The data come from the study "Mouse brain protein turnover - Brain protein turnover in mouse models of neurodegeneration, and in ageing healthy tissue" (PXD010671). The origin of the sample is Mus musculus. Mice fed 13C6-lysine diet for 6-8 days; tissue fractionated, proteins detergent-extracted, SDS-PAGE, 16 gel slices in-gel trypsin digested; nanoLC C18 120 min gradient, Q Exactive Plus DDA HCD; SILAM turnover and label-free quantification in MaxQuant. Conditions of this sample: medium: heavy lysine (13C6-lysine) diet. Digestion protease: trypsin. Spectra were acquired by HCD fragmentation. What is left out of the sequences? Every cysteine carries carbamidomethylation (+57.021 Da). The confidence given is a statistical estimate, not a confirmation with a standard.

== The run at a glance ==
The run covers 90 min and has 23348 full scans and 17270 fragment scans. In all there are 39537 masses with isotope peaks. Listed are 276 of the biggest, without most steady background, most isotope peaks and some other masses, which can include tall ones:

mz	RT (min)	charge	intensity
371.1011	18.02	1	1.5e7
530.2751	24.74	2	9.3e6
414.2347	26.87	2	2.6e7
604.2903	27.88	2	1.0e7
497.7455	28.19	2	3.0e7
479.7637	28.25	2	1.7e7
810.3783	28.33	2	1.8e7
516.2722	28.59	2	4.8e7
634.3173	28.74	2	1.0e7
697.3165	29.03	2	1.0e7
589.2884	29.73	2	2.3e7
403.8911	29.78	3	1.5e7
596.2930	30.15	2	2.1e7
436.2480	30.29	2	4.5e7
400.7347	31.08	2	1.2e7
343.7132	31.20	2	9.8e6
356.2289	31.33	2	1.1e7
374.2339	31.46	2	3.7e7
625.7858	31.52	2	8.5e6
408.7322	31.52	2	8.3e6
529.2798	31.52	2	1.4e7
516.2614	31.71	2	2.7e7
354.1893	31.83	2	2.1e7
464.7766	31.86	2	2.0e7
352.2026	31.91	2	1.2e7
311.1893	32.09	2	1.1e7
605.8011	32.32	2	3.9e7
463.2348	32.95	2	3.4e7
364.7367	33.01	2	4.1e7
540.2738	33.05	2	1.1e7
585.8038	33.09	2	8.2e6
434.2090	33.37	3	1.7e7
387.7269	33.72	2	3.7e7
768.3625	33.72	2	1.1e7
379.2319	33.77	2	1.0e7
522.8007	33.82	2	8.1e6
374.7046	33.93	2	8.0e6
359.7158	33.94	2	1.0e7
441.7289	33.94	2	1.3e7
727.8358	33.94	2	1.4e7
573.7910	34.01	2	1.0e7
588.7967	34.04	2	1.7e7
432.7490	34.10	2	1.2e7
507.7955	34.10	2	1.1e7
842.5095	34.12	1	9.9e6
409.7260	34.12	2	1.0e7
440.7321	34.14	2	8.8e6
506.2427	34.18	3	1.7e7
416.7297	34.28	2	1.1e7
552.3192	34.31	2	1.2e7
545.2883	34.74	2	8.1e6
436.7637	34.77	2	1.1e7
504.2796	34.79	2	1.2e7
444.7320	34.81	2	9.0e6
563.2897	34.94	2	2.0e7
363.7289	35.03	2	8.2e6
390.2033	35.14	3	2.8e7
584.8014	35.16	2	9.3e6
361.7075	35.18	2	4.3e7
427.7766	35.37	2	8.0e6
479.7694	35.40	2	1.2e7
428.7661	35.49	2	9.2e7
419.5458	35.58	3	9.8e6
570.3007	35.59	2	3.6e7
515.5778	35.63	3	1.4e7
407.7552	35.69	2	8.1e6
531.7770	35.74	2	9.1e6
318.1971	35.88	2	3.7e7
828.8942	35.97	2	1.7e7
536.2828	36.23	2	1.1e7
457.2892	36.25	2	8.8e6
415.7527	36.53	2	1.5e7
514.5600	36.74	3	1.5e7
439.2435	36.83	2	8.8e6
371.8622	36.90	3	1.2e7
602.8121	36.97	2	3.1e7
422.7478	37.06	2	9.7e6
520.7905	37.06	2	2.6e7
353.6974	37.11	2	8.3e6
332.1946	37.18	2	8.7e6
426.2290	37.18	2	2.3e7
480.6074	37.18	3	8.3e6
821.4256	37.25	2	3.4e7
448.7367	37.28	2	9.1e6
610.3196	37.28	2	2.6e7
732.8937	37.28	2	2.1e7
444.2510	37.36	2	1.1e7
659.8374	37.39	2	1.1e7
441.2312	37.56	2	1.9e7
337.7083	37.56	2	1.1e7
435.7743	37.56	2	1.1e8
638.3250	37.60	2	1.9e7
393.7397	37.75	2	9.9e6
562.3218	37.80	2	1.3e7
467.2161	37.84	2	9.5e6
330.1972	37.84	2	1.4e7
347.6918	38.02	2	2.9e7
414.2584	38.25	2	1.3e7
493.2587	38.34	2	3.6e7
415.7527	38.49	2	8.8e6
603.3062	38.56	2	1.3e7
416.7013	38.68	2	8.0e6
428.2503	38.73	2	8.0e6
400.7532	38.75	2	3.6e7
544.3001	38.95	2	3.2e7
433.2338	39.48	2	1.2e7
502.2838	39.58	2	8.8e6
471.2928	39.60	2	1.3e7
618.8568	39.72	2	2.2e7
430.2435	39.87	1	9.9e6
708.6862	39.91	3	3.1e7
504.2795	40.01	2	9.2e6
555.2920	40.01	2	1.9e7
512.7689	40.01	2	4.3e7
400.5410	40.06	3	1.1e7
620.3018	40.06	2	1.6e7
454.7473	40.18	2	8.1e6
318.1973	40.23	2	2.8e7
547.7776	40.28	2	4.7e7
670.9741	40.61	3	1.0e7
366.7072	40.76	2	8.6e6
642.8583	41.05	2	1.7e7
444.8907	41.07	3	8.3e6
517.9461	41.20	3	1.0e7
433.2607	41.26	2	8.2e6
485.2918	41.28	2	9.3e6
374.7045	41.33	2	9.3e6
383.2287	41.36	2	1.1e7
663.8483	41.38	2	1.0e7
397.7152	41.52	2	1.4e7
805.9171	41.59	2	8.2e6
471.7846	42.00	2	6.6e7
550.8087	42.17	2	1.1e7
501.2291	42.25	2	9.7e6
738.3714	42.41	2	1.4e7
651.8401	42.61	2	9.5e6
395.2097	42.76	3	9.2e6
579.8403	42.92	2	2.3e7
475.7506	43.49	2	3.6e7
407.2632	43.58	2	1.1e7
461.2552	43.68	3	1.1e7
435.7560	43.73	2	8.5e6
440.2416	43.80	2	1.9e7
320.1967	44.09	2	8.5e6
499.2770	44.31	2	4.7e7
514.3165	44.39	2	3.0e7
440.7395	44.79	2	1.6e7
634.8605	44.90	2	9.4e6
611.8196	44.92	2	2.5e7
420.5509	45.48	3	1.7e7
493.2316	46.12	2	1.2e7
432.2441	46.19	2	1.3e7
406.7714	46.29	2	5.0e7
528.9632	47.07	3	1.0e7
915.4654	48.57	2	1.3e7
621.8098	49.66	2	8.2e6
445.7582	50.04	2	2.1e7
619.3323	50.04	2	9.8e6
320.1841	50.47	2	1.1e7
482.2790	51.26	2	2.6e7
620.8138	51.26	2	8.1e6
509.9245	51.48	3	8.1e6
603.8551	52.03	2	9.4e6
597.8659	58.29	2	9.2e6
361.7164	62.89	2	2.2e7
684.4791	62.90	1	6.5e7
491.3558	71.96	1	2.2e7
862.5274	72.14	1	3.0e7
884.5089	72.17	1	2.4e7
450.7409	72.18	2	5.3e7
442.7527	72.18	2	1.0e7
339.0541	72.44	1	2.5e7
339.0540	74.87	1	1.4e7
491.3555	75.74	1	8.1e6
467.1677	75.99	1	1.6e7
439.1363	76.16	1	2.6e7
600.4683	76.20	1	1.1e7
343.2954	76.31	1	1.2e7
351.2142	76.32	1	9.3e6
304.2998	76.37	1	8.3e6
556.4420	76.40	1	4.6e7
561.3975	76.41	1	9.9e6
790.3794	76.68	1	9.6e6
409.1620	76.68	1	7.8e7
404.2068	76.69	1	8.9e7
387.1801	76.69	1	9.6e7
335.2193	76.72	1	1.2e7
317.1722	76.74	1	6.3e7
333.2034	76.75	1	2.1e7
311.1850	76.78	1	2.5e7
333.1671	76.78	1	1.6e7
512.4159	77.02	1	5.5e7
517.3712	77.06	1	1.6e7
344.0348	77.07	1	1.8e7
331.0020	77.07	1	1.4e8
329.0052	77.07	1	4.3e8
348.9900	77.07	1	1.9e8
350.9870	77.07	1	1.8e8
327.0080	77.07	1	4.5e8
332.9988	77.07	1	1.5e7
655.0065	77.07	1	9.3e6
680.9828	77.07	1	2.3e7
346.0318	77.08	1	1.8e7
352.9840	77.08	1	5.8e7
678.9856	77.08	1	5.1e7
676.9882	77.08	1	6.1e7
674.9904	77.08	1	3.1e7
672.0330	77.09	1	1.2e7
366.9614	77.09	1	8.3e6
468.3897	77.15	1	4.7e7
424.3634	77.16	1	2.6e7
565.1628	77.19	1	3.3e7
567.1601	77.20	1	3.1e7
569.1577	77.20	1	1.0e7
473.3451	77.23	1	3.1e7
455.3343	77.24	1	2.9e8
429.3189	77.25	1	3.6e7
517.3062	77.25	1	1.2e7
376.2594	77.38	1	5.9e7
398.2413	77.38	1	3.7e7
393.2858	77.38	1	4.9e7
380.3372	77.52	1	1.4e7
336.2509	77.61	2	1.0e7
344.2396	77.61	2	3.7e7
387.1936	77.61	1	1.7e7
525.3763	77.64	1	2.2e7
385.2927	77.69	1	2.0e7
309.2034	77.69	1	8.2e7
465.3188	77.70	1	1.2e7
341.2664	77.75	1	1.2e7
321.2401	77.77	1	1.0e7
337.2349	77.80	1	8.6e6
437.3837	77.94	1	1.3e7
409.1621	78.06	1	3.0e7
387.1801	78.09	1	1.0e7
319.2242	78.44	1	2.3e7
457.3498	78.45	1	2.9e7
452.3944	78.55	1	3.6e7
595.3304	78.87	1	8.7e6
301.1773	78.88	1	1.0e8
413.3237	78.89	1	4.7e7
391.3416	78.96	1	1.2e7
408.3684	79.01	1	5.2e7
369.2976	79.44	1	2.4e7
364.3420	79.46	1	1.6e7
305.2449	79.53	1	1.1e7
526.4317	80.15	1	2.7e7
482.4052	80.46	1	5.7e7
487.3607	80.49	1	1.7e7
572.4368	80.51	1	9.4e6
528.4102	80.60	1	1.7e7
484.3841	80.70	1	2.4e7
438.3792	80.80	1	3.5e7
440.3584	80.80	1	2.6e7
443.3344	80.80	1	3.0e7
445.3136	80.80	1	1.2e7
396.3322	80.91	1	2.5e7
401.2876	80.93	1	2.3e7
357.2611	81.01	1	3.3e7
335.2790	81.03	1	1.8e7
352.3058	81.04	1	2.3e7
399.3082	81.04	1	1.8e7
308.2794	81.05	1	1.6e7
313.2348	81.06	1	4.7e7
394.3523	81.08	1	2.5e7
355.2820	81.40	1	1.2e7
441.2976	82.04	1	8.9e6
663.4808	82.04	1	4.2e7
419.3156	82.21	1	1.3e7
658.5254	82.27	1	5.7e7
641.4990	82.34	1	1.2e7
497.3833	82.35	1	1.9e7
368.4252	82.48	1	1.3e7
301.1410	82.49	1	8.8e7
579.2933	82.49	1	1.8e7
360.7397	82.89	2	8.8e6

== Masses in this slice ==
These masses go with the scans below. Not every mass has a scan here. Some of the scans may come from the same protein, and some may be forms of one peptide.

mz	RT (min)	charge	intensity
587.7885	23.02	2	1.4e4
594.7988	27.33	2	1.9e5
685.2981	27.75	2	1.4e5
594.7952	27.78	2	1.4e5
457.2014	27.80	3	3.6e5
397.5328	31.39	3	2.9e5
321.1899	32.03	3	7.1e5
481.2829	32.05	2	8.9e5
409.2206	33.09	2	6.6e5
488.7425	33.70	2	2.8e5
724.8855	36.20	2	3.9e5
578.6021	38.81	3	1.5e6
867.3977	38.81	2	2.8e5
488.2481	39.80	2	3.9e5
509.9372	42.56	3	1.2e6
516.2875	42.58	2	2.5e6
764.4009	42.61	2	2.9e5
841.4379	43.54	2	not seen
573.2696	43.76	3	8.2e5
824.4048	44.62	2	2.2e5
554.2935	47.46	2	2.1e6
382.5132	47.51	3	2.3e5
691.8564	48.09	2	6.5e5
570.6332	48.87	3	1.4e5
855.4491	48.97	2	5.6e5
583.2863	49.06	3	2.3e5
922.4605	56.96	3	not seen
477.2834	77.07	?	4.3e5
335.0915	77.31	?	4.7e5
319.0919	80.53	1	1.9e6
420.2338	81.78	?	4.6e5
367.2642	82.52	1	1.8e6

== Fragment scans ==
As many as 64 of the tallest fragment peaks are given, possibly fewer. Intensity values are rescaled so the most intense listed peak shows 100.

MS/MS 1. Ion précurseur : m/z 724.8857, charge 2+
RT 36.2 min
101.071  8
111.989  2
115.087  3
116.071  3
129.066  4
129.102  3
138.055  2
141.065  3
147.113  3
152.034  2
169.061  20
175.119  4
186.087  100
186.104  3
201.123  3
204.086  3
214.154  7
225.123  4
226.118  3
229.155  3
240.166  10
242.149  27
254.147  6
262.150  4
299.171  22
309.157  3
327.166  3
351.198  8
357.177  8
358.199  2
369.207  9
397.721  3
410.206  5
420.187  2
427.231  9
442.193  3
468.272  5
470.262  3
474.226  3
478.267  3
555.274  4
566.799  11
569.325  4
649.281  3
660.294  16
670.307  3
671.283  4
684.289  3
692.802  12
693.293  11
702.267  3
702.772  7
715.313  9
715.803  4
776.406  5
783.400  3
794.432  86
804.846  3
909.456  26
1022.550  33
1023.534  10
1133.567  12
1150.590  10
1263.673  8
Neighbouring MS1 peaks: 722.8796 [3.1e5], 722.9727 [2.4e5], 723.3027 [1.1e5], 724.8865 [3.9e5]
Sequence: GQIQLDPQTVESK(+6.02) - high, 99%
Peaks accounted for: 240.166 y2+; 369.207 y3+; 468.272 y4+; 569.325 y5+; 794.432 y7+; 397.721 y7++; 909.456 y8+; 1022.550 y9+; 1150.590 y10+; 1263.673 y11+; 186.087 b2+; 299.171 b3+; 427.231 b4+; 351.198 y3-H2O+; 1133.567 y10-NH3+; 566.799 y10-H2O++; 169.061 b2-NH3+; 410.206 b4-NH3+; 201.123 int(TV); 214.154 int(QI-CO); 226.118 int(PQ); 242.149 int(QI); 309.157 int(PQT-H2O); 327.166 int(PQT); 357.177 int(QLD); 442.193 int(DPQT); 470.262 int(IQLD); 555.274 int(PQTVE); 101.071 imm Q

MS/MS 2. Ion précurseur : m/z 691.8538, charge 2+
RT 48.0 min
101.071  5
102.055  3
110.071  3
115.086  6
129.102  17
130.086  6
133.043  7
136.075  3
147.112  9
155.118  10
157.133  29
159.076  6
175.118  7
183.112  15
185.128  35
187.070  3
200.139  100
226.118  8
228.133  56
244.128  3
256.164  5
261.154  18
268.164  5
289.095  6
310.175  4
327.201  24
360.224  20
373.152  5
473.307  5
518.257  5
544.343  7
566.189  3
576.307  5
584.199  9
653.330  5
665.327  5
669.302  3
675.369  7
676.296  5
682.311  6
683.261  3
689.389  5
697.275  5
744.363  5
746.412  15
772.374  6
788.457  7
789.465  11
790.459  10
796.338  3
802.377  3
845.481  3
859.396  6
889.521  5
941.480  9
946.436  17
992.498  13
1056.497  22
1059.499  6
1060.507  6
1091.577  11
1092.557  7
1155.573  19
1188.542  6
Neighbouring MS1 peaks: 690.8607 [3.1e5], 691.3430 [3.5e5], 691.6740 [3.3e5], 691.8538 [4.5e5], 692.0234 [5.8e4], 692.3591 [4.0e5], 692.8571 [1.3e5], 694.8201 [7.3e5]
Sequence: NLVDSYM(+15.99)AIVNK - high, 99%
Peaks accounted for: 147.112 y1+; 261.154 y2+; 360.224 y3+; 473.307 y4+; 544.343 y5+; 941.480 y8+; 1056.497 y9+; 1155.573 y10+; 228.133 b2+; 327.201 b3+; 129.102 y1-H2O+; 130.086 y1-NH3+; 244.128 y2-NH3+; 992.498 y9-CH4SO+; 310.175 b3-NH3+; 200.139 a2+; 136.075 imm Y
Probable second peptide in the scan: LAASGEGGLQELSGHFENQK (3+), giving 185.128 b2+; 256.164 b3+; 518.257 y4+; 665.327 y5+; 802.377 y6+; 859.396 y7+; 946.436 y8+

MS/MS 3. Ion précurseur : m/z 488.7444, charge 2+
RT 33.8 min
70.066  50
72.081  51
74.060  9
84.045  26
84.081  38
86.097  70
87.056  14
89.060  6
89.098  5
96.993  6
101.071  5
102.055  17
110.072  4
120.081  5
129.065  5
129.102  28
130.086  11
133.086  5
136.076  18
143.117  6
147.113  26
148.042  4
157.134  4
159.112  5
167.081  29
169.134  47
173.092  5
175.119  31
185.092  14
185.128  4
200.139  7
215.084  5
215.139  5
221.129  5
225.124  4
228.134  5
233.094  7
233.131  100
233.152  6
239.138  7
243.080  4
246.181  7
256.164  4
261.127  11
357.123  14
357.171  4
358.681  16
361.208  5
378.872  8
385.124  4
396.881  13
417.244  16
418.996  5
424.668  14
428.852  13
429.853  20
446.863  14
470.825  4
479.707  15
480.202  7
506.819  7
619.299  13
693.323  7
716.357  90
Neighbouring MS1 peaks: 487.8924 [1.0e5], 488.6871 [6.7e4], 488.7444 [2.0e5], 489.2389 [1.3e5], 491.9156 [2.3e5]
Sequence: M(+15.99)IPSDLER - fairly high, 90%
Peaks accounted for: 175.119 y1+; 417.244 y3+; 619.299 y5+; 716.357 y6+; 358.681 y6++; 261.127 b2+; 233.131 a2+; 70.066 imm P; 84.045 imm E-H2O; 86.097 imm L/I; 102.055 imm E

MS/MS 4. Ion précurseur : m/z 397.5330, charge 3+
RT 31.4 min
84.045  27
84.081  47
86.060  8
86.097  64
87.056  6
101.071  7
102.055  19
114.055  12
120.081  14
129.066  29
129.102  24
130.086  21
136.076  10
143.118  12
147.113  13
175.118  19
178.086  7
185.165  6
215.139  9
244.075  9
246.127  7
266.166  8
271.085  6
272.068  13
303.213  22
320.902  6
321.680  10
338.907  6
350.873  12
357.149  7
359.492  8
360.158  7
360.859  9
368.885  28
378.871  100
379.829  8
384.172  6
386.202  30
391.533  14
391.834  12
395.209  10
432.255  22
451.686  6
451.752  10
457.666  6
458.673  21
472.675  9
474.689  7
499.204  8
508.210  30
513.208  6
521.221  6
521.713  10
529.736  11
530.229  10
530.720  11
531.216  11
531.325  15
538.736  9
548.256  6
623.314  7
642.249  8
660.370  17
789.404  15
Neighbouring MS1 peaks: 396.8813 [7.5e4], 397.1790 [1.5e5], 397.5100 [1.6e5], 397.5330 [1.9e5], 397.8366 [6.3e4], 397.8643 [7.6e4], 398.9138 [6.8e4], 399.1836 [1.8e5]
Sequence: QCIEEVEKR - high, 99%
Peaks accounted for: 175.118 y1+; 303.213 y2+; 432.255 y3+; 531.325 y4+; 266.166 y4++; 660.370 y5+; 789.404 y6+; 395.209 y6++; 451.752 y7++; 531.216 b4+; 321.680 y5-H2O++; 386.202 y6-H2O++; 271.085 b2-H2O+; 272.068 b2-NH3+; 384.172 b3-H2O+; 513.208 b4-H2O+; 642.249 b5-H2O+; 101.071 a1+; 391.533 precursor-H2O+++; 84.045 imm E-H2O; 84.081 imm K-NH3; 86.097 imm L/I; 102.055 imm E

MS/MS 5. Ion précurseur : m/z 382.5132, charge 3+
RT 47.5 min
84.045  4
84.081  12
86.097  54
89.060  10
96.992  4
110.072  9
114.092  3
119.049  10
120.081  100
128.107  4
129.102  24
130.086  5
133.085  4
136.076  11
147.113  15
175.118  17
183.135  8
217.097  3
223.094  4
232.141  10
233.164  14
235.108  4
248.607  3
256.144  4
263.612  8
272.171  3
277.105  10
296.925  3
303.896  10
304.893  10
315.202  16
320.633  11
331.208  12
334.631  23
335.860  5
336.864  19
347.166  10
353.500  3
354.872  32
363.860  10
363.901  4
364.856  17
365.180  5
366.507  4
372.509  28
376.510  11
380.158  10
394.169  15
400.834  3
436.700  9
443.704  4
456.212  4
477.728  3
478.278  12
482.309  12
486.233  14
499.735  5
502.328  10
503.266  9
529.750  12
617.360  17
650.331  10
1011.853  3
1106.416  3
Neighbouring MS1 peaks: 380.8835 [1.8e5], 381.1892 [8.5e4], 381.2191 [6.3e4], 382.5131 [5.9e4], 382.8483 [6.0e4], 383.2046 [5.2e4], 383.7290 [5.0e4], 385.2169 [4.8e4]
Sequence: SSVLENFVGR with a calcium ion in place of two protons (+37.947 Da) (unlocalised) - fairly high, 90%
Peaks accounted for: 175.118 y1+; 232.141 y2+; 331.208 y3+; 478.278 y4+; 380.158 y6++; 436.700 y7++; 486.233 y8++; 529.750 y9++; 353.500 y9+++; 376.510 precursor-H2O+++; 86.097 imm L/I; 120.081 imm F

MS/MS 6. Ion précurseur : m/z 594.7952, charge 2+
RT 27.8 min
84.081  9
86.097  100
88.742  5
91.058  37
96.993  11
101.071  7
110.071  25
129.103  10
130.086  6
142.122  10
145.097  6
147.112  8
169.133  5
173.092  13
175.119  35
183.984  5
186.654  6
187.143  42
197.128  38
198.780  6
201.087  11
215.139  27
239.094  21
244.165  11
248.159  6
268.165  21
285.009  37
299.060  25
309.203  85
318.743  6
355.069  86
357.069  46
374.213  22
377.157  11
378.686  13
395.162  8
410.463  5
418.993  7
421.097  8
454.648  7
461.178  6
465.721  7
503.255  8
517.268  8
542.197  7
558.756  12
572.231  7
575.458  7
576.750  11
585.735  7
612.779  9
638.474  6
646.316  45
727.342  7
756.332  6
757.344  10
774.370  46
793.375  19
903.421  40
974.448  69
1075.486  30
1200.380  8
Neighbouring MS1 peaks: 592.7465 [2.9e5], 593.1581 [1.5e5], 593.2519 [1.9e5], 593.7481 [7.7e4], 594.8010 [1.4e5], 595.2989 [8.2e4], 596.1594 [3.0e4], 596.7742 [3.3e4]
Sequence: ITAEQE(+14.02)EAQR - low, 55%; ITAEQEE(+14.02)AQR - very low, 35%
Fragments explained for the first candidate: 175.119 y1+; 374.213 y3+; 503.255 y4+; 646.316 y5+; 774.370 y6+; 903.421 y7+; 974.448 y8+; 1075.486 y9+; 215.139 b2+; 757.344 y6-NH3+; 378.686 y6-H2O++; 197.128 b2-H2O+; 268.165 b3-H2O+; 187.143 a2+; 145.097 int(TA-CO); 173.092 int(TA); 201.087 int(AE); 86.097 imm L/I; 101.071 imm Q

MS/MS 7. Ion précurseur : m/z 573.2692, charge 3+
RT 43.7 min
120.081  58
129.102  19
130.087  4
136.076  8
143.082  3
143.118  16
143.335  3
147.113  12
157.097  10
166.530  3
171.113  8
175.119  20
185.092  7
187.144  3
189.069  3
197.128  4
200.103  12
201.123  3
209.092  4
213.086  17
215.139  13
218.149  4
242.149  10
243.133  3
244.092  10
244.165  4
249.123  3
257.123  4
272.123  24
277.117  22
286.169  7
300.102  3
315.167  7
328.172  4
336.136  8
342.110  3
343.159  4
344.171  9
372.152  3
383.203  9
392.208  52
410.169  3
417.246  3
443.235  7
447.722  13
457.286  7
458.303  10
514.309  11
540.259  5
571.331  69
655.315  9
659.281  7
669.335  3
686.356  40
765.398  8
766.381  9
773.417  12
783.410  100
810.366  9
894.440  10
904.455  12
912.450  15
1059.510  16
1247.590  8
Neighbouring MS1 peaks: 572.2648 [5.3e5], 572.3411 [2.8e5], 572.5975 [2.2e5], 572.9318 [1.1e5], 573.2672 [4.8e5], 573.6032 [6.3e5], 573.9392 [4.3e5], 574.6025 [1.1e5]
Sequence: VGDAQGMFEPDGGGRPK - high, 99%
Peaks accounted for: 147.113 y1+; 244.165 y2+; 457.286 y4+; 514.309 y5+; 571.331 y6+; 286.169 y6++; 686.356 y7+; 783.410 y8+; 392.208 y8++; 912.450 y9+; 1059.510 y10+; 1247.590 y12+; 157.097 b2+; 272.123 b3+; 343.159 b4+; 659.281 b7+; 130.087 y1-NH3+; 669.335 y7-NH3+; 765.398 y8-H2O+; 766.381 y8-NH3+; 383.203 y8-H2O++; 894.440 y9-H2O+; 447.722 y9-H2O++; 129.102 a2+; 315.167 a4+; 185.092 int(PD-CO); 189.069 int(GM); 200.103 int(AQ); 213.086 int(PD); 244.092 int(GDA); 249.123 int(FE-CO); 257.123 int(AQG); 277.117 int(FE); 328.172 int(GGGR); 336.136 int(GMF); 372.152 int(GDAQ); 120.081 imm F

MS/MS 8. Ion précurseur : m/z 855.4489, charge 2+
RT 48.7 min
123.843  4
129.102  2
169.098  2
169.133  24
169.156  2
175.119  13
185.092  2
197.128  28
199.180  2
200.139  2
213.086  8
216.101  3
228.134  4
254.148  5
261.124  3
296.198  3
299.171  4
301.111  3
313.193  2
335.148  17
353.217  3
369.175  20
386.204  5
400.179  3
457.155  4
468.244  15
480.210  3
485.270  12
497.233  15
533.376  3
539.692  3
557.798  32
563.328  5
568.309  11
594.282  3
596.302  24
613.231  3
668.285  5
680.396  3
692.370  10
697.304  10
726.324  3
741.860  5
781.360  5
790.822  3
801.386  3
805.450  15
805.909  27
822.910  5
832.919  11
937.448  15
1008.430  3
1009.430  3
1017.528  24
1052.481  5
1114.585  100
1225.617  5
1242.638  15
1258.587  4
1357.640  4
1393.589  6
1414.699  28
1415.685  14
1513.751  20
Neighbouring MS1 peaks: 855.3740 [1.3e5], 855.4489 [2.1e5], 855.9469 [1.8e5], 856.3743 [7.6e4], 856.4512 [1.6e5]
Sequence: VPVGDQPPDIEFQIR - high, 99%
Peaks accounted for: 175.119 y1+; 563.328 y4+; 692.370 y5+; 805.450 y6+; 1017.528 y8+; 1114.585 y9+; 557.798 y9++; 1242.638 y10+; 1414.699 y12+; 1513.751 y13+; 805.909 y14++; 197.128 b2+; 296.198 b3+; 353.217 b4+; 468.244 b5+; 596.302 b6+; 1225.617 y10-NH3+; 169.133 a2+; 568.309 a6+; 185.092 int(PD-CO); 213.086 int(PD); 254.148 int(PVG); 301.111 int(GDQ); 369.175 int(PVGD); 400.179 int(VGDQ); 497.233 int(PVGDQ); 594.282 int(PVGDQP)

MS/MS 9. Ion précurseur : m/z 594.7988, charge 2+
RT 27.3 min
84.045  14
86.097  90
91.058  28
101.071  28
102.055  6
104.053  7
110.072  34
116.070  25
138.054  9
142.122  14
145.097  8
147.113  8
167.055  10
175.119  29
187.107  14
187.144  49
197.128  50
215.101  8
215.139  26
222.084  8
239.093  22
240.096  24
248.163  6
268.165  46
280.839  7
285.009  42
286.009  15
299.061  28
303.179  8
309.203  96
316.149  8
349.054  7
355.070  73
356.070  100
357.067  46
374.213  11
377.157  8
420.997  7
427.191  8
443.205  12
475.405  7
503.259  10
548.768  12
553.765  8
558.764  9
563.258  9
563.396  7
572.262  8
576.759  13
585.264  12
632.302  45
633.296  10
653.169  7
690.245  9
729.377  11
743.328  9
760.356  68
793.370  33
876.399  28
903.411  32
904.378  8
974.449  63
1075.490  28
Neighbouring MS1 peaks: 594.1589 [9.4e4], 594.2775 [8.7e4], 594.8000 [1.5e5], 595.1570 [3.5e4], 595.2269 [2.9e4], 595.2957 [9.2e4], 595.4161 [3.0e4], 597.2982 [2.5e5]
Sequence: ITAE(+14.02)QEEAQR - fairly high, 90%
Peaks accounted for: 175.119 y1+; 303.179 y2+; 374.213 y3+; 503.259 y4+; 632.302 y5+; 760.356 y6+; 903.411 y7+; 974.449 y8+; 1075.490 y9+; 215.139 b2+; 743.328 y6-NH3+; 443.205 y7-H2O++; 197.128 b2-H2O+; 268.165 b3-H2O+; 187.144 a2+; 316.149 int(TAE(+14.02)); 84.045 imm E-H2O; 86.097 imm L/I; 101.071 imm Q; 102.055 imm E

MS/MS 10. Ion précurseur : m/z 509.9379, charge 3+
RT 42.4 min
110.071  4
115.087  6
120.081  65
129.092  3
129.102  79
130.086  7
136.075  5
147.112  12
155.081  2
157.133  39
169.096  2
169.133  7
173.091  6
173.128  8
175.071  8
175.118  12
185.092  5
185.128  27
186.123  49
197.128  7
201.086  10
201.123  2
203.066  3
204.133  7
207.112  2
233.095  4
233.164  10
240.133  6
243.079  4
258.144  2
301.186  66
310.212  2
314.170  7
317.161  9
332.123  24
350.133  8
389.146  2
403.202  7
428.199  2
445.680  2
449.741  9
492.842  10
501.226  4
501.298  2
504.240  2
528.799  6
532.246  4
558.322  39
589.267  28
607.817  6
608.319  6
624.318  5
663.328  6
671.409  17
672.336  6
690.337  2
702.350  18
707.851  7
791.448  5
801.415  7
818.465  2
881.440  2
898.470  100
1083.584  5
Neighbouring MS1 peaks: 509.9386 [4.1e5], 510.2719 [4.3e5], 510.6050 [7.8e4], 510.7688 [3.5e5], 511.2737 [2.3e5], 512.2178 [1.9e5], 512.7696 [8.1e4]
Sequence: IAEMGKPVLGENNR - high, 99%
Peaks accounted for: 175.118 y1+; 403.202 y3+; 532.246 y4+; 589.267 y5+; 702.350 y6+; 801.415 y7+; 898.470 y8+; 449.741 y8++; 1083.584 y10+; 607.817 y11++; 672.336 y12++; 707.851 y13++; 185.128 b2+; 314.170 b3+; 881.440 y8-NH3+; 663.328 y12-H2O++; 157.133 a2+; 310.212 int(PVL); 317.161 int(MGK); 332.123 int(AEM); 389.146 int(AEMG); 608.319 y11++ M+1
Probable second peptide in the scan: DSFLGSIPGK (2+), giving 147.112 y1+; 203.066 b2+; 204.133 y2+; 301.186 y3+; 350.133 b3+; 501.298 y5+; 558.322 y6+; 671.409 y7+

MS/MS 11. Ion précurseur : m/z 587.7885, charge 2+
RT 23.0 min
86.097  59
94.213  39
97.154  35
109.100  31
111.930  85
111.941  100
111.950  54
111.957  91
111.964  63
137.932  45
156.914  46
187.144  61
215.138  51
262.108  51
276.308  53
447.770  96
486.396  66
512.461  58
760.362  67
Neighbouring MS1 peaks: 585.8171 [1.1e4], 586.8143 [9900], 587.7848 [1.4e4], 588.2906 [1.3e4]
Sequence: ITAEQEEAQR - low, 60%
Peaks accounted for: 760.362 y6+; 215.138 b2+; 187.144 a2+; 86.097 imm L/I

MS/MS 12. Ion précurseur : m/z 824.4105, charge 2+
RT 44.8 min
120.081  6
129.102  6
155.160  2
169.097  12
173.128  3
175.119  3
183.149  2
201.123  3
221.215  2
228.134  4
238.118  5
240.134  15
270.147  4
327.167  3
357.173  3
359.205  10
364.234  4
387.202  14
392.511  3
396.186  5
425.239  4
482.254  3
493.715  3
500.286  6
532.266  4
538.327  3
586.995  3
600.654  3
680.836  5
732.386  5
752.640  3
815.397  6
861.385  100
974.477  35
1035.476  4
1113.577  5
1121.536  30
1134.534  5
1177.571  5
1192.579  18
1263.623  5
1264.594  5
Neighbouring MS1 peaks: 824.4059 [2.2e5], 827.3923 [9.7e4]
Sequence: LSSPAAFLPACSSPSR - high, 99%
Peaks accounted for: 175.119 y1+; 359.205 y3+; 861.385 y8+; 974.477 y9+; 1121.536 y10+; 1192.579 y11+; 1263.623 y12+; 680.836 y13++; 201.123 b2+; 270.147 b3-H2O+; 173.128 a2+; 815.397 precursor-H2O++; 169.097 int(PA); 240.134 int(PAA); 327.167 int(SPAA); 387.202 int(PAAF); 500.286 int(PAAFL); 120.081 imm F

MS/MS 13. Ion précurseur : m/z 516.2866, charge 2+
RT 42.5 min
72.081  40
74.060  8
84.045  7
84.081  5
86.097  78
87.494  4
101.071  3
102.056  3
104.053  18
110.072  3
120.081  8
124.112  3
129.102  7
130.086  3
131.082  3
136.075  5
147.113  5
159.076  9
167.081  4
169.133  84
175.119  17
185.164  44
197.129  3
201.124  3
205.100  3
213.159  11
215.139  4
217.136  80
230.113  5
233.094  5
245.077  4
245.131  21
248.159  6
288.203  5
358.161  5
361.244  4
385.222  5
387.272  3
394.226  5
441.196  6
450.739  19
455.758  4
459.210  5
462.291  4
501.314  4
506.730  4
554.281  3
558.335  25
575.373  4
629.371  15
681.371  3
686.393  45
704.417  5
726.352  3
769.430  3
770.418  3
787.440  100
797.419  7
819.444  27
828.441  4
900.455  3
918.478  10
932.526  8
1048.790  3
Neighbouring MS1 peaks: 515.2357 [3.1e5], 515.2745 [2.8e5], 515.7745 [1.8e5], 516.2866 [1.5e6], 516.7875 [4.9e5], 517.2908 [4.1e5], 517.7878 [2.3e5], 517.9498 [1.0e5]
Sequence: LMTGAGNVLR - high, 99%
Peaks accounted for: 175.119 y1+; 288.203 y2+; 387.272 y3+; 501.314 y4+; 558.335 y5+; 629.371 y6+; 686.393 y7+; 787.440 y8+; 394.226 y8++; 918.478 y9+; 245.131 b2+; 769.430 y8-H2O+; 770.418 y8-NH3+; 385.222 y8-H2O++; 450.739 y9-H2O++; 726.352 b8-H2O+; 217.136 a2+; 131.082 int(TG-CO); 159.076 int(TG); 185.164 int(VL-CO); 205.100 int(MT-CO); 213.159 int(VL); 230.113 int(TGA); 233.094 int(MT); 72.081 imm V; 74.060 imm T; 86.097 imm L/I; 104.053 imm M

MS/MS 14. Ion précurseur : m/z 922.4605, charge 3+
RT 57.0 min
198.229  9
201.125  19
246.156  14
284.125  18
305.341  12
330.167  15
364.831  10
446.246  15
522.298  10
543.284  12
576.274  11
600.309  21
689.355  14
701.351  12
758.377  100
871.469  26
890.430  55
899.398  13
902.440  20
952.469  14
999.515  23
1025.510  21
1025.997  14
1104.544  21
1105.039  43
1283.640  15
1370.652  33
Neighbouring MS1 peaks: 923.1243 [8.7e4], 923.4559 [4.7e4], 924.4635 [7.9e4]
Sequence: SIELDGTFVGTEVPGELGALGTGPAEAR plus a sodium ion in place of a proton (+21.982 Da), site not determined - low, 40%
Peaks accounted for: 246.156 y2+; 543.284 y5+; 600.309 y6+; 701.351 y7+; 758.377 y8+; 871.469 y9+; 999.515 y11+; 902.440 y19++; 1025.510 y21++; 1104.544 y23++; 201.125 b2+; 330.167 b3+; 1370.652 b13+; 689.355 y15-H2O++; 284.125 int(PGE); 1105.039 y23++ M+1

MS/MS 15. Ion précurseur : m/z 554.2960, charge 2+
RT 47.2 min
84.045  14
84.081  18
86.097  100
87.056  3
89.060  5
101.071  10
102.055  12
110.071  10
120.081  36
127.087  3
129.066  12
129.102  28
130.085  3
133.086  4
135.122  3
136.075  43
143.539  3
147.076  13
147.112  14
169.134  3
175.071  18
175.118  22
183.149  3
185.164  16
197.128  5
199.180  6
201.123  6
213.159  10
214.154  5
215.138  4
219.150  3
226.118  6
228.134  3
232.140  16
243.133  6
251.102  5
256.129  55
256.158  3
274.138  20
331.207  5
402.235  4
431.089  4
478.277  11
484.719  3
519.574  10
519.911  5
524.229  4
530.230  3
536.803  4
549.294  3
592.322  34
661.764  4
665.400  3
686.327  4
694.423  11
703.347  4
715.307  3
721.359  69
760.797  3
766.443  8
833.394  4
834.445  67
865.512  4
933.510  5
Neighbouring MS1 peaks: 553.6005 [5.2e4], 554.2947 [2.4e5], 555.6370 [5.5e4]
Compared with scan 5, this peptide measures about 37.94 Da lighter. Shared peaks include that scan's y1+, y2+, y3+ and y4+.
Sequence: SSVLENFVGR - high, 99%
Peaks accounted for: 175.118 y1+; 232.140 y2+; 331.207 y3+; 478.277 y4+; 592.322 y5+; 721.359 y6+; 834.445 y7+; 933.510 y8+; 175.071 b2+; 274.138 b3+; 703.347 y6-H2O+; 256.129 b3-H2O+; 147.076 a2+; 185.164 int(VL-CO); 213.159 int(VL); 215.138 int(LE-CO); 243.133 int(LE); 84.045 imm E-H2O; 86.097 imm L/I; 87.056 imm N; 102.055 imm E; 120.081 imm F

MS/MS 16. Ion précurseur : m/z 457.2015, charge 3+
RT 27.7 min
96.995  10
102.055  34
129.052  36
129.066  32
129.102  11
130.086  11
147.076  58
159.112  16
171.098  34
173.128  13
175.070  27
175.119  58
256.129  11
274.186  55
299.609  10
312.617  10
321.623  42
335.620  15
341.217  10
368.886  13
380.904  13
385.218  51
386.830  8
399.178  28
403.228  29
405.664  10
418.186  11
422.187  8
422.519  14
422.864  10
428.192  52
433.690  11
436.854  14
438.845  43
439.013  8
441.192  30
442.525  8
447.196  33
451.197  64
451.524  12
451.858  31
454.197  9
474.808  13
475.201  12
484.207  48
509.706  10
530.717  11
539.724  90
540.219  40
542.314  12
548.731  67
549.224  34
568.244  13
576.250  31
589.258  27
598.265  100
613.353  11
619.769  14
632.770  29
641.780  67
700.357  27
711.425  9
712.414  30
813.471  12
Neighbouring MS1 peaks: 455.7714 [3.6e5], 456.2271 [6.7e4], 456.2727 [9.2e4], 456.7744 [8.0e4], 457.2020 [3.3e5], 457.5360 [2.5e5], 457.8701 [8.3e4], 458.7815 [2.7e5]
Sequence: SSVETQPAEEVR and a calcium ion in place of two protons (+37.947 Da), position not fixed by the fragments - fairly high, 90%
Peaks accounted for: 175.119 y1+; 274.186 y2+; 403.228 y3+; 433.690 y7++; 484.207 y8++; 548.731 y9++; 598.265 y10++; 399.178 y10+++; 641.780 y11++; 428.192 y11+++; 175.070 b2+; 385.218 y3-H2O+; 312.617 y5-NH3++; 475.201 y8-H2O++; 539.724 y9-H2O++; 540.219 y9-NH3++; 589.258 y10-H2O++; 632.770 y11-H2O++; 256.129 b3-H2O+; 147.076 a2+; 451.197 precursor-H2O+++; 451.524 precursor-NH3+++; 102.055 imm E

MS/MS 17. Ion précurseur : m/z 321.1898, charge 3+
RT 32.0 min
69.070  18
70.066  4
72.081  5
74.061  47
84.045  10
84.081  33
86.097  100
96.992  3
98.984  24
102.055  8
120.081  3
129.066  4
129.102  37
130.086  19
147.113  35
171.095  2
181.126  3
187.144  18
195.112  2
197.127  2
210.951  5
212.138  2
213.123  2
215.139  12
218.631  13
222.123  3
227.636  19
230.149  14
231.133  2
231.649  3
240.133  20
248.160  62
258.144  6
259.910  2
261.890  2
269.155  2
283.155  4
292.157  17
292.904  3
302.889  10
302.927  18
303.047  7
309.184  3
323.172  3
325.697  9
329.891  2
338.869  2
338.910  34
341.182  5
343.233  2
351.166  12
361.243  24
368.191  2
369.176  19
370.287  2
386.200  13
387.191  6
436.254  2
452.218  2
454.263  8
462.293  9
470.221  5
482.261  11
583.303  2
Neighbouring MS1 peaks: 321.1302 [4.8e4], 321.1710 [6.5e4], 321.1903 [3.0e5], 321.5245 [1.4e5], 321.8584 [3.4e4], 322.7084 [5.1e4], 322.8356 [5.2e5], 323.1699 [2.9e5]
Sequence: EKEITITK - high, 99%
Peaks accounted for: 147.113 y1+; 74.061 y1++; 248.160 y2+; 361.243 y3+; 181.126 y3++; 462.293 y4+; 231.649 y4++; 258.144 b2+; 387.191 b3+; 129.102 y1-H2O+; 130.086 y1-NH3+; 231.133 y2-NH3+; 343.233 y3-H2O+; 240.133 b2-H2O+; 369.176 b3-H2O+; 482.261 b4-H2O+; 583.303 b5-H2O+; 292.157 b5-H2O++; 102.055 a1+; 230.149 a2+; 187.144 int(IT-CO); 197.127 int(IT-H2O); 215.139 int(IT); 84.045 imm E-H2O; 84.081 imm K-NH3; 86.097 imm L/I

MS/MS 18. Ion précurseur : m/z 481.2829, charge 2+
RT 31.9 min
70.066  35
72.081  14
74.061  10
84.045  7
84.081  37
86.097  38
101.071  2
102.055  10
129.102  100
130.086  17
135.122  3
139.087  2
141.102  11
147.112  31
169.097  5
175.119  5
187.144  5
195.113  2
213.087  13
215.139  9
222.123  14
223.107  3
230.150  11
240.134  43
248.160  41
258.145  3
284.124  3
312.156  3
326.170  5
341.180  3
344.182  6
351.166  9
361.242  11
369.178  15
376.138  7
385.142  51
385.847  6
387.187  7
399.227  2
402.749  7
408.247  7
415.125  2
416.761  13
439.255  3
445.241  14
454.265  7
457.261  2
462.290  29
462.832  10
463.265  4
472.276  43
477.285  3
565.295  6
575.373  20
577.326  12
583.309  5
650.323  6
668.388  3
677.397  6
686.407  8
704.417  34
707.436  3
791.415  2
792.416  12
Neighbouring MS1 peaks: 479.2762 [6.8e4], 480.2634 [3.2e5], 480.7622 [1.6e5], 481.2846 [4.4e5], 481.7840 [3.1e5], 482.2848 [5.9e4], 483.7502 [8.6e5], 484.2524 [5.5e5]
The same neutral mass as scan 17, in a different charge state and at about the same time. The peaks in common include scan 17's b2+, b3+, y1+, y2+, y3+ and y4+.
Sequence: EKEITITK - high, 99%
Peaks accounted for: 147.112 y1+; 248.160 y2+; 361.242 y3+; 462.290 y4+; 575.373 y5+; 704.417 y6+; 416.761 y7++; 258.145 b2+; 387.187 b3+; 129.102 y1-H2O+; 130.086 y1-NH3+; 686.407 y6-H2O+; 408.247 y7-NH3++; 240.134 b2-H2O+; 369.178 b3-H2O+; 583.309 b5-H2O+; 399.227 b7-H2O++; 102.055 a1+; 230.150 a2+; 472.276 precursor-H2O++; 187.144 int(IT-CO); 215.139 int(IT); 326.170 int(EIT-H2O); 344.182 int(EIT); 457.261 int(EITI); 74.061 imm T; 84.045 imm E-H2O; 84.081 imm K-NH3; 86.097 imm L/I

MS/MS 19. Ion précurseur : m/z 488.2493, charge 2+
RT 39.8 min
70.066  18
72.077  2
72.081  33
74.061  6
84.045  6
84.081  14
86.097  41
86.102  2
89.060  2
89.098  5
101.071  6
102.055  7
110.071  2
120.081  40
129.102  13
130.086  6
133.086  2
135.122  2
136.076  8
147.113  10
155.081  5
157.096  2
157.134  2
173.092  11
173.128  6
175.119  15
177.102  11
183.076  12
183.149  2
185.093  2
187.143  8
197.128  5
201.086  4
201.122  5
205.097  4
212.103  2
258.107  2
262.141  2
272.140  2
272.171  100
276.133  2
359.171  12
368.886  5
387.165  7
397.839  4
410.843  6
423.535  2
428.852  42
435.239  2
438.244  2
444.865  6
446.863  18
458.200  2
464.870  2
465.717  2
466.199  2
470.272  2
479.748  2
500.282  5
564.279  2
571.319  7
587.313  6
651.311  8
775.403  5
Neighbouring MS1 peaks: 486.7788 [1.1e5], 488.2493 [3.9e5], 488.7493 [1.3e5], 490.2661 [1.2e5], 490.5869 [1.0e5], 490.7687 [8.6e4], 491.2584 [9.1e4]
Sequence: EAGFALDPR - high, 99%
Peaks accounted for: 175.119 y1+; 272.171 y2+; 500.282 y4+; 571.319 y5+; 775.403 y7+; 201.086 b2+; 258.107 b3+; 183.076 b2-H2O+; 387.165 b4-H2O+; 458.200 b5-H2O+; 102.055 a1+; 173.092 a2+; 177.102 int(GF-CO); 205.097 int(GF); 276.133 int(AGF); 70.066 imm P; 84.045 imm E-H2O; 86.097 imm L/I; 120.081 imm F

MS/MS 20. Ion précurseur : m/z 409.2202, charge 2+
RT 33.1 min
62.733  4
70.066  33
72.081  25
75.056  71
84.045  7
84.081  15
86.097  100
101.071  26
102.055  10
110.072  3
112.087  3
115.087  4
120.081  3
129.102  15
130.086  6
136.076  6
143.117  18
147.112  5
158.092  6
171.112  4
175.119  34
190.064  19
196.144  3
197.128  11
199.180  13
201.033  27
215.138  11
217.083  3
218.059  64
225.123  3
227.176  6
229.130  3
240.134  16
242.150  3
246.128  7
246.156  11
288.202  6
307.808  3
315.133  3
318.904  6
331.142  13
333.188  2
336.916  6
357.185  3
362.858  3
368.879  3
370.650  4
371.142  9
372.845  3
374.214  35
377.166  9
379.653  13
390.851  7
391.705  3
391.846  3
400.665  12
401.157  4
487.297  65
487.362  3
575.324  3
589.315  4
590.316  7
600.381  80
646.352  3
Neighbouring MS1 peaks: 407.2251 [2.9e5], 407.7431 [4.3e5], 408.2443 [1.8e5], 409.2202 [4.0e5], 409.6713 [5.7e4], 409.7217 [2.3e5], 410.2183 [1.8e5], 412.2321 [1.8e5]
Sequence: GCLIQAR - high, 98%
Peaks accounted for: 175.119 y1+; 246.156 y2+; 374.214 y3+; 487.297 y4+; 600.381 y5+; 218.059 b2+; 331.142 b3+; 158.092 y1-NH3+; 229.130 y2-NH3+; 357.185 y3-NH3+; 190.064 a2+; 199.180 int(LI-CO); 227.176 int(LI); 242.150 int(IQ); 84.045 imm Q-NH3; 86.097 imm L/I; 101.071 imm Q; 112.087 imm R-NH3

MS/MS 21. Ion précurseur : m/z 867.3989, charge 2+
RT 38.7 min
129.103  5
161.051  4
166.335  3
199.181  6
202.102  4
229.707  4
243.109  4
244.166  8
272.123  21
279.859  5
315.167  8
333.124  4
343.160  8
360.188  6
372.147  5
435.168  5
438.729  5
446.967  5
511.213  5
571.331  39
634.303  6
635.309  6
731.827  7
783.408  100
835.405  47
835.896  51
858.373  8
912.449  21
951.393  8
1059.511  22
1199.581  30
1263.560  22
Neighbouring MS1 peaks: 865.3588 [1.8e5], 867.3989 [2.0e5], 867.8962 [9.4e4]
Against scan 7, this peptide measures about 16.00 Da heavier. The peaks in common include scan 7's b3+, b4+, y2+, y6+, y8+, y9+ and y10+. Moved by the same mass: scan 7's y12+ to 1263.560.
Sequence: VGDAQGM(+15.99)FEPDGGGRPK - high, 99%
Peaks accounted for: 244.166 y2+; 571.331 y6+; 783.408 y8+; 912.449 y9+; 1059.511 y10+; 1263.560 y12+; 731.827 y14++; 272.123 b3+; 343.160 b4+; 951.393 b9+; 1199.581 y12-CH4SO+; 511.213 b6-NH3+; 129.103 a2+; 315.167 a4+; 333.124 int(QGM(+15.99)); 372.147 int(GDAQ)

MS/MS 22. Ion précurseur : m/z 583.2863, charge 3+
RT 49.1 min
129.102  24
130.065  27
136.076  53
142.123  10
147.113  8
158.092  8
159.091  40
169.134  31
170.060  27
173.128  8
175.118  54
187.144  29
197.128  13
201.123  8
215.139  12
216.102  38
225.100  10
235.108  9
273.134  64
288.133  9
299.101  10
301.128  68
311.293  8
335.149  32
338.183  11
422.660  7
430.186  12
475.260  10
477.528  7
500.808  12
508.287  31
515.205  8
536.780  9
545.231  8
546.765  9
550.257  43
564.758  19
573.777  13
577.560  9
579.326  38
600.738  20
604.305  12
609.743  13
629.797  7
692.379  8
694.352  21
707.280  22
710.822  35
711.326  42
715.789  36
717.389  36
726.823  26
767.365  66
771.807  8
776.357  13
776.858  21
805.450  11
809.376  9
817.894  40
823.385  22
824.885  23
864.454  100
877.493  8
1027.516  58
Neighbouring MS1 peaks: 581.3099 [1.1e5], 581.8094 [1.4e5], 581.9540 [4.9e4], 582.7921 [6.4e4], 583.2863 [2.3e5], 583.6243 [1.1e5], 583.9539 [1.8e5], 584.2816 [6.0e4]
Sequence: VPVGDQPPDIEFQIR and a potassium ion in place of a proton (+37.956 Da), position not fixed by the fragments - low, 40%
Peaks accounted for: 175.118 y1+; 692.379 y5+; 805.450 y6+; 726.823 y12++; 776.357 y13++; 824.885 y14++; 550.257 y14+++; 197.128 b2+; 158.092 y1-NH3+; 767.365 y13-H2O++; 169.134 a2+; 776.858 y13++ M+1

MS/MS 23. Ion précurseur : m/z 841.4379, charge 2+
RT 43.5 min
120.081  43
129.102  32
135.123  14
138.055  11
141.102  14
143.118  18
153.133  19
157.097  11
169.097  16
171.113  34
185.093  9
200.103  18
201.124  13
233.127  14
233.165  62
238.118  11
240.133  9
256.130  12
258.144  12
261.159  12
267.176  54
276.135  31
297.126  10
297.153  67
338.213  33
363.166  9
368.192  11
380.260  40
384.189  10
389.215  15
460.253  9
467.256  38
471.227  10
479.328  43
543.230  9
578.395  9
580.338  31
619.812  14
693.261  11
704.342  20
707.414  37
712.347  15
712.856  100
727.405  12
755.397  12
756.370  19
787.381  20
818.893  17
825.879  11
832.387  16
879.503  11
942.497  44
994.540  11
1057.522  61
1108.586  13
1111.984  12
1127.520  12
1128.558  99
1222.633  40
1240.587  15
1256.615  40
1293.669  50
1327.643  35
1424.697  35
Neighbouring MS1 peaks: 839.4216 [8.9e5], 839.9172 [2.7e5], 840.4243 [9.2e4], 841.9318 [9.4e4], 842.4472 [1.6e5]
Sequence: GLSPAQADSQFLENAK(+6.02) - fairly high, 90%
Peaks accounted for: 153.133 y1+; 338.213 y3+; 467.256 y4+; 580.338 y5+; 727.405 y6+; 942.497 y8+; 1057.522 y9+; 1128.558 y10+; 1256.615 y11+; 1327.643 y12+; 1424.697 y13+; 712.856 y13++; 756.370 y14++; 171.113 b2+; 258.144 b3+; 135.123 y1-H2O+; 619.812 y11-H2O++; 704.342 y13-NH3++; 240.133 b3-H2O+; 143.118 a2+; 141.102 int(PA-CO); 157.097 int(SP-CO); 169.097 int(PA); 185.093 int(SP); 200.103 int(AQ); 201.124 int(LS); 233.165 int(FL-CO); 238.118 int(SPA-H2O); 256.130 int(SPA); 261.159 int(FL); 276.135 int(QF); 297.153 int(PAQ); 363.166 int(SQF); 368.192 int(PAQA); 384.189 int(SPAQ); 389.215 int(QFL); 120.081 imm F

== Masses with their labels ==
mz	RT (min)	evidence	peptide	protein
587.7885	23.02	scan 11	ITAEQEEAQR (uncertain)	Slc8a2, if the peptide is right
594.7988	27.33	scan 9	ITAE(+14.02)QEEAQR	Slc8a2
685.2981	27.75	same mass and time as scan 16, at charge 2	SSVETQPAEEVR and a calcium ion in place of two protons (+37.947 Da), position not fixed by the fragments	Epb41l2
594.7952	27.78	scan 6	ITAEQE(+14.02)EAQR (site uncertain)	Slc8a2
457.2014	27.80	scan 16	SSVETQPAEEVR with a calcium ion in place of two protons (+37.947 Da) (unlocalised)	Epb41l2
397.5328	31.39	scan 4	QCIEEVEKR	Abr
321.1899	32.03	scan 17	EKEITITK	Slc8a2
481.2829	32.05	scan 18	EKEITITK	Slc8a2
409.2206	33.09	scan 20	GCLIQAR	C2cd5
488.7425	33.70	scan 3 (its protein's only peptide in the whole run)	M(+15.99)IPSDLER	Gad2 (rests on one peptide)
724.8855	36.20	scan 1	GQIQLDPQTVESK(+6.02)	Abr
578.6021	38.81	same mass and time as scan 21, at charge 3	VGDAQGM(+15.99)FEPDGGGRPK	Slc8a2
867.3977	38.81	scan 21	VGDAQGM(+15.99)FEPDGGGRPK	Slc8a2
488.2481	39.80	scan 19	EAGFALDPR	Pcdh19
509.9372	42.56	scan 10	IAEMGKPVLGENNR	Slc8a2
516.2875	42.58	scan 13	LMTGAGNVLR	Slc8a2
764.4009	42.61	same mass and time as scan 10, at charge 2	IAEMGKPVLGENNR	Slc8a2
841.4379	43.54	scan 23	GLSPAQADSQFLENAK(+6.02)	Epb41l2
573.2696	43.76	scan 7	VGDAQGMFEPDGGGRPK	Slc8a2
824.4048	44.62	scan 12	LSSPAAFLPACSSPSR	C2cd5
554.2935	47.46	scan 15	SSVLENFVGR	Dnm1 (or a close relative)
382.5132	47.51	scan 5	SSVLENFVGR with a calcium ion in place of two protons (+37.947 Da); the site is not settled	Dnm1 (or a close relative)
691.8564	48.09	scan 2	NLVDSYM(+15.99)AIVNK	Dnm1
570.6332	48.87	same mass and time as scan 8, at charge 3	VPVGDQPPDIEFQIR	Dnm1
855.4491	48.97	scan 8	VPVGDQPPDIEFQIR	Dnm1
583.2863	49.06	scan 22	VPVGDQPPDIEFQIR plus a potassium ion in place of a proton (+37.956 Da), site not determined (only a guess)	Dnm1, if the peptide is right
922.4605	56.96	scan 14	SIELDGTFVGTEVPGELGALGTGPAEAR with a sodium ion in place of a proton (+21.982 Da) (unlocalised) (only a guess)	Slc8a2, if the peptide is right
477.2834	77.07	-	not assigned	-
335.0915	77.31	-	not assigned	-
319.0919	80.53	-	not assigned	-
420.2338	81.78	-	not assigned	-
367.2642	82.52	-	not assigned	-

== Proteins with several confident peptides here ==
- Scans 1 and 4: 2 peptides of Active breakpoint cluster region-related protein (Abr, Q5SSL4). These scans cover residues 594-606 and 666-674 of its 859 residues.
- Scans 2, 5, 8 and 15: 3 peptides of Dynamin-1 (Dnm1, P39053). These scans cover residues 45-54, 143-157 and 664-675 of its 867 residues. 1 of the peptides could also come from a close relative. Scan 22 may belong here too.
- Scans 6, 7, 9, 10, 13, 17, 18 and 21: 5 peptides of Sodium/calcium exchanger 2 (Slc8a2, Q8K596). These scans cover residues 104-111, 360-369, 487-503 and 635-658 of its 921 residues. Scans 11 and 14 may belong here too.
- Scans 12 and 20: 2 peptides of C2 domain-containing protein 5 (C2cd5, Q7TPS5). These scans cover residues 248-263 and 511-517 of its 1016 residues.
- Scans 16 and 23: 2 peptides of Band 4.1-like protein 2 (Epb41l2, O70318). These scans cover residues 152-163 and 377-392 of its 988 residues.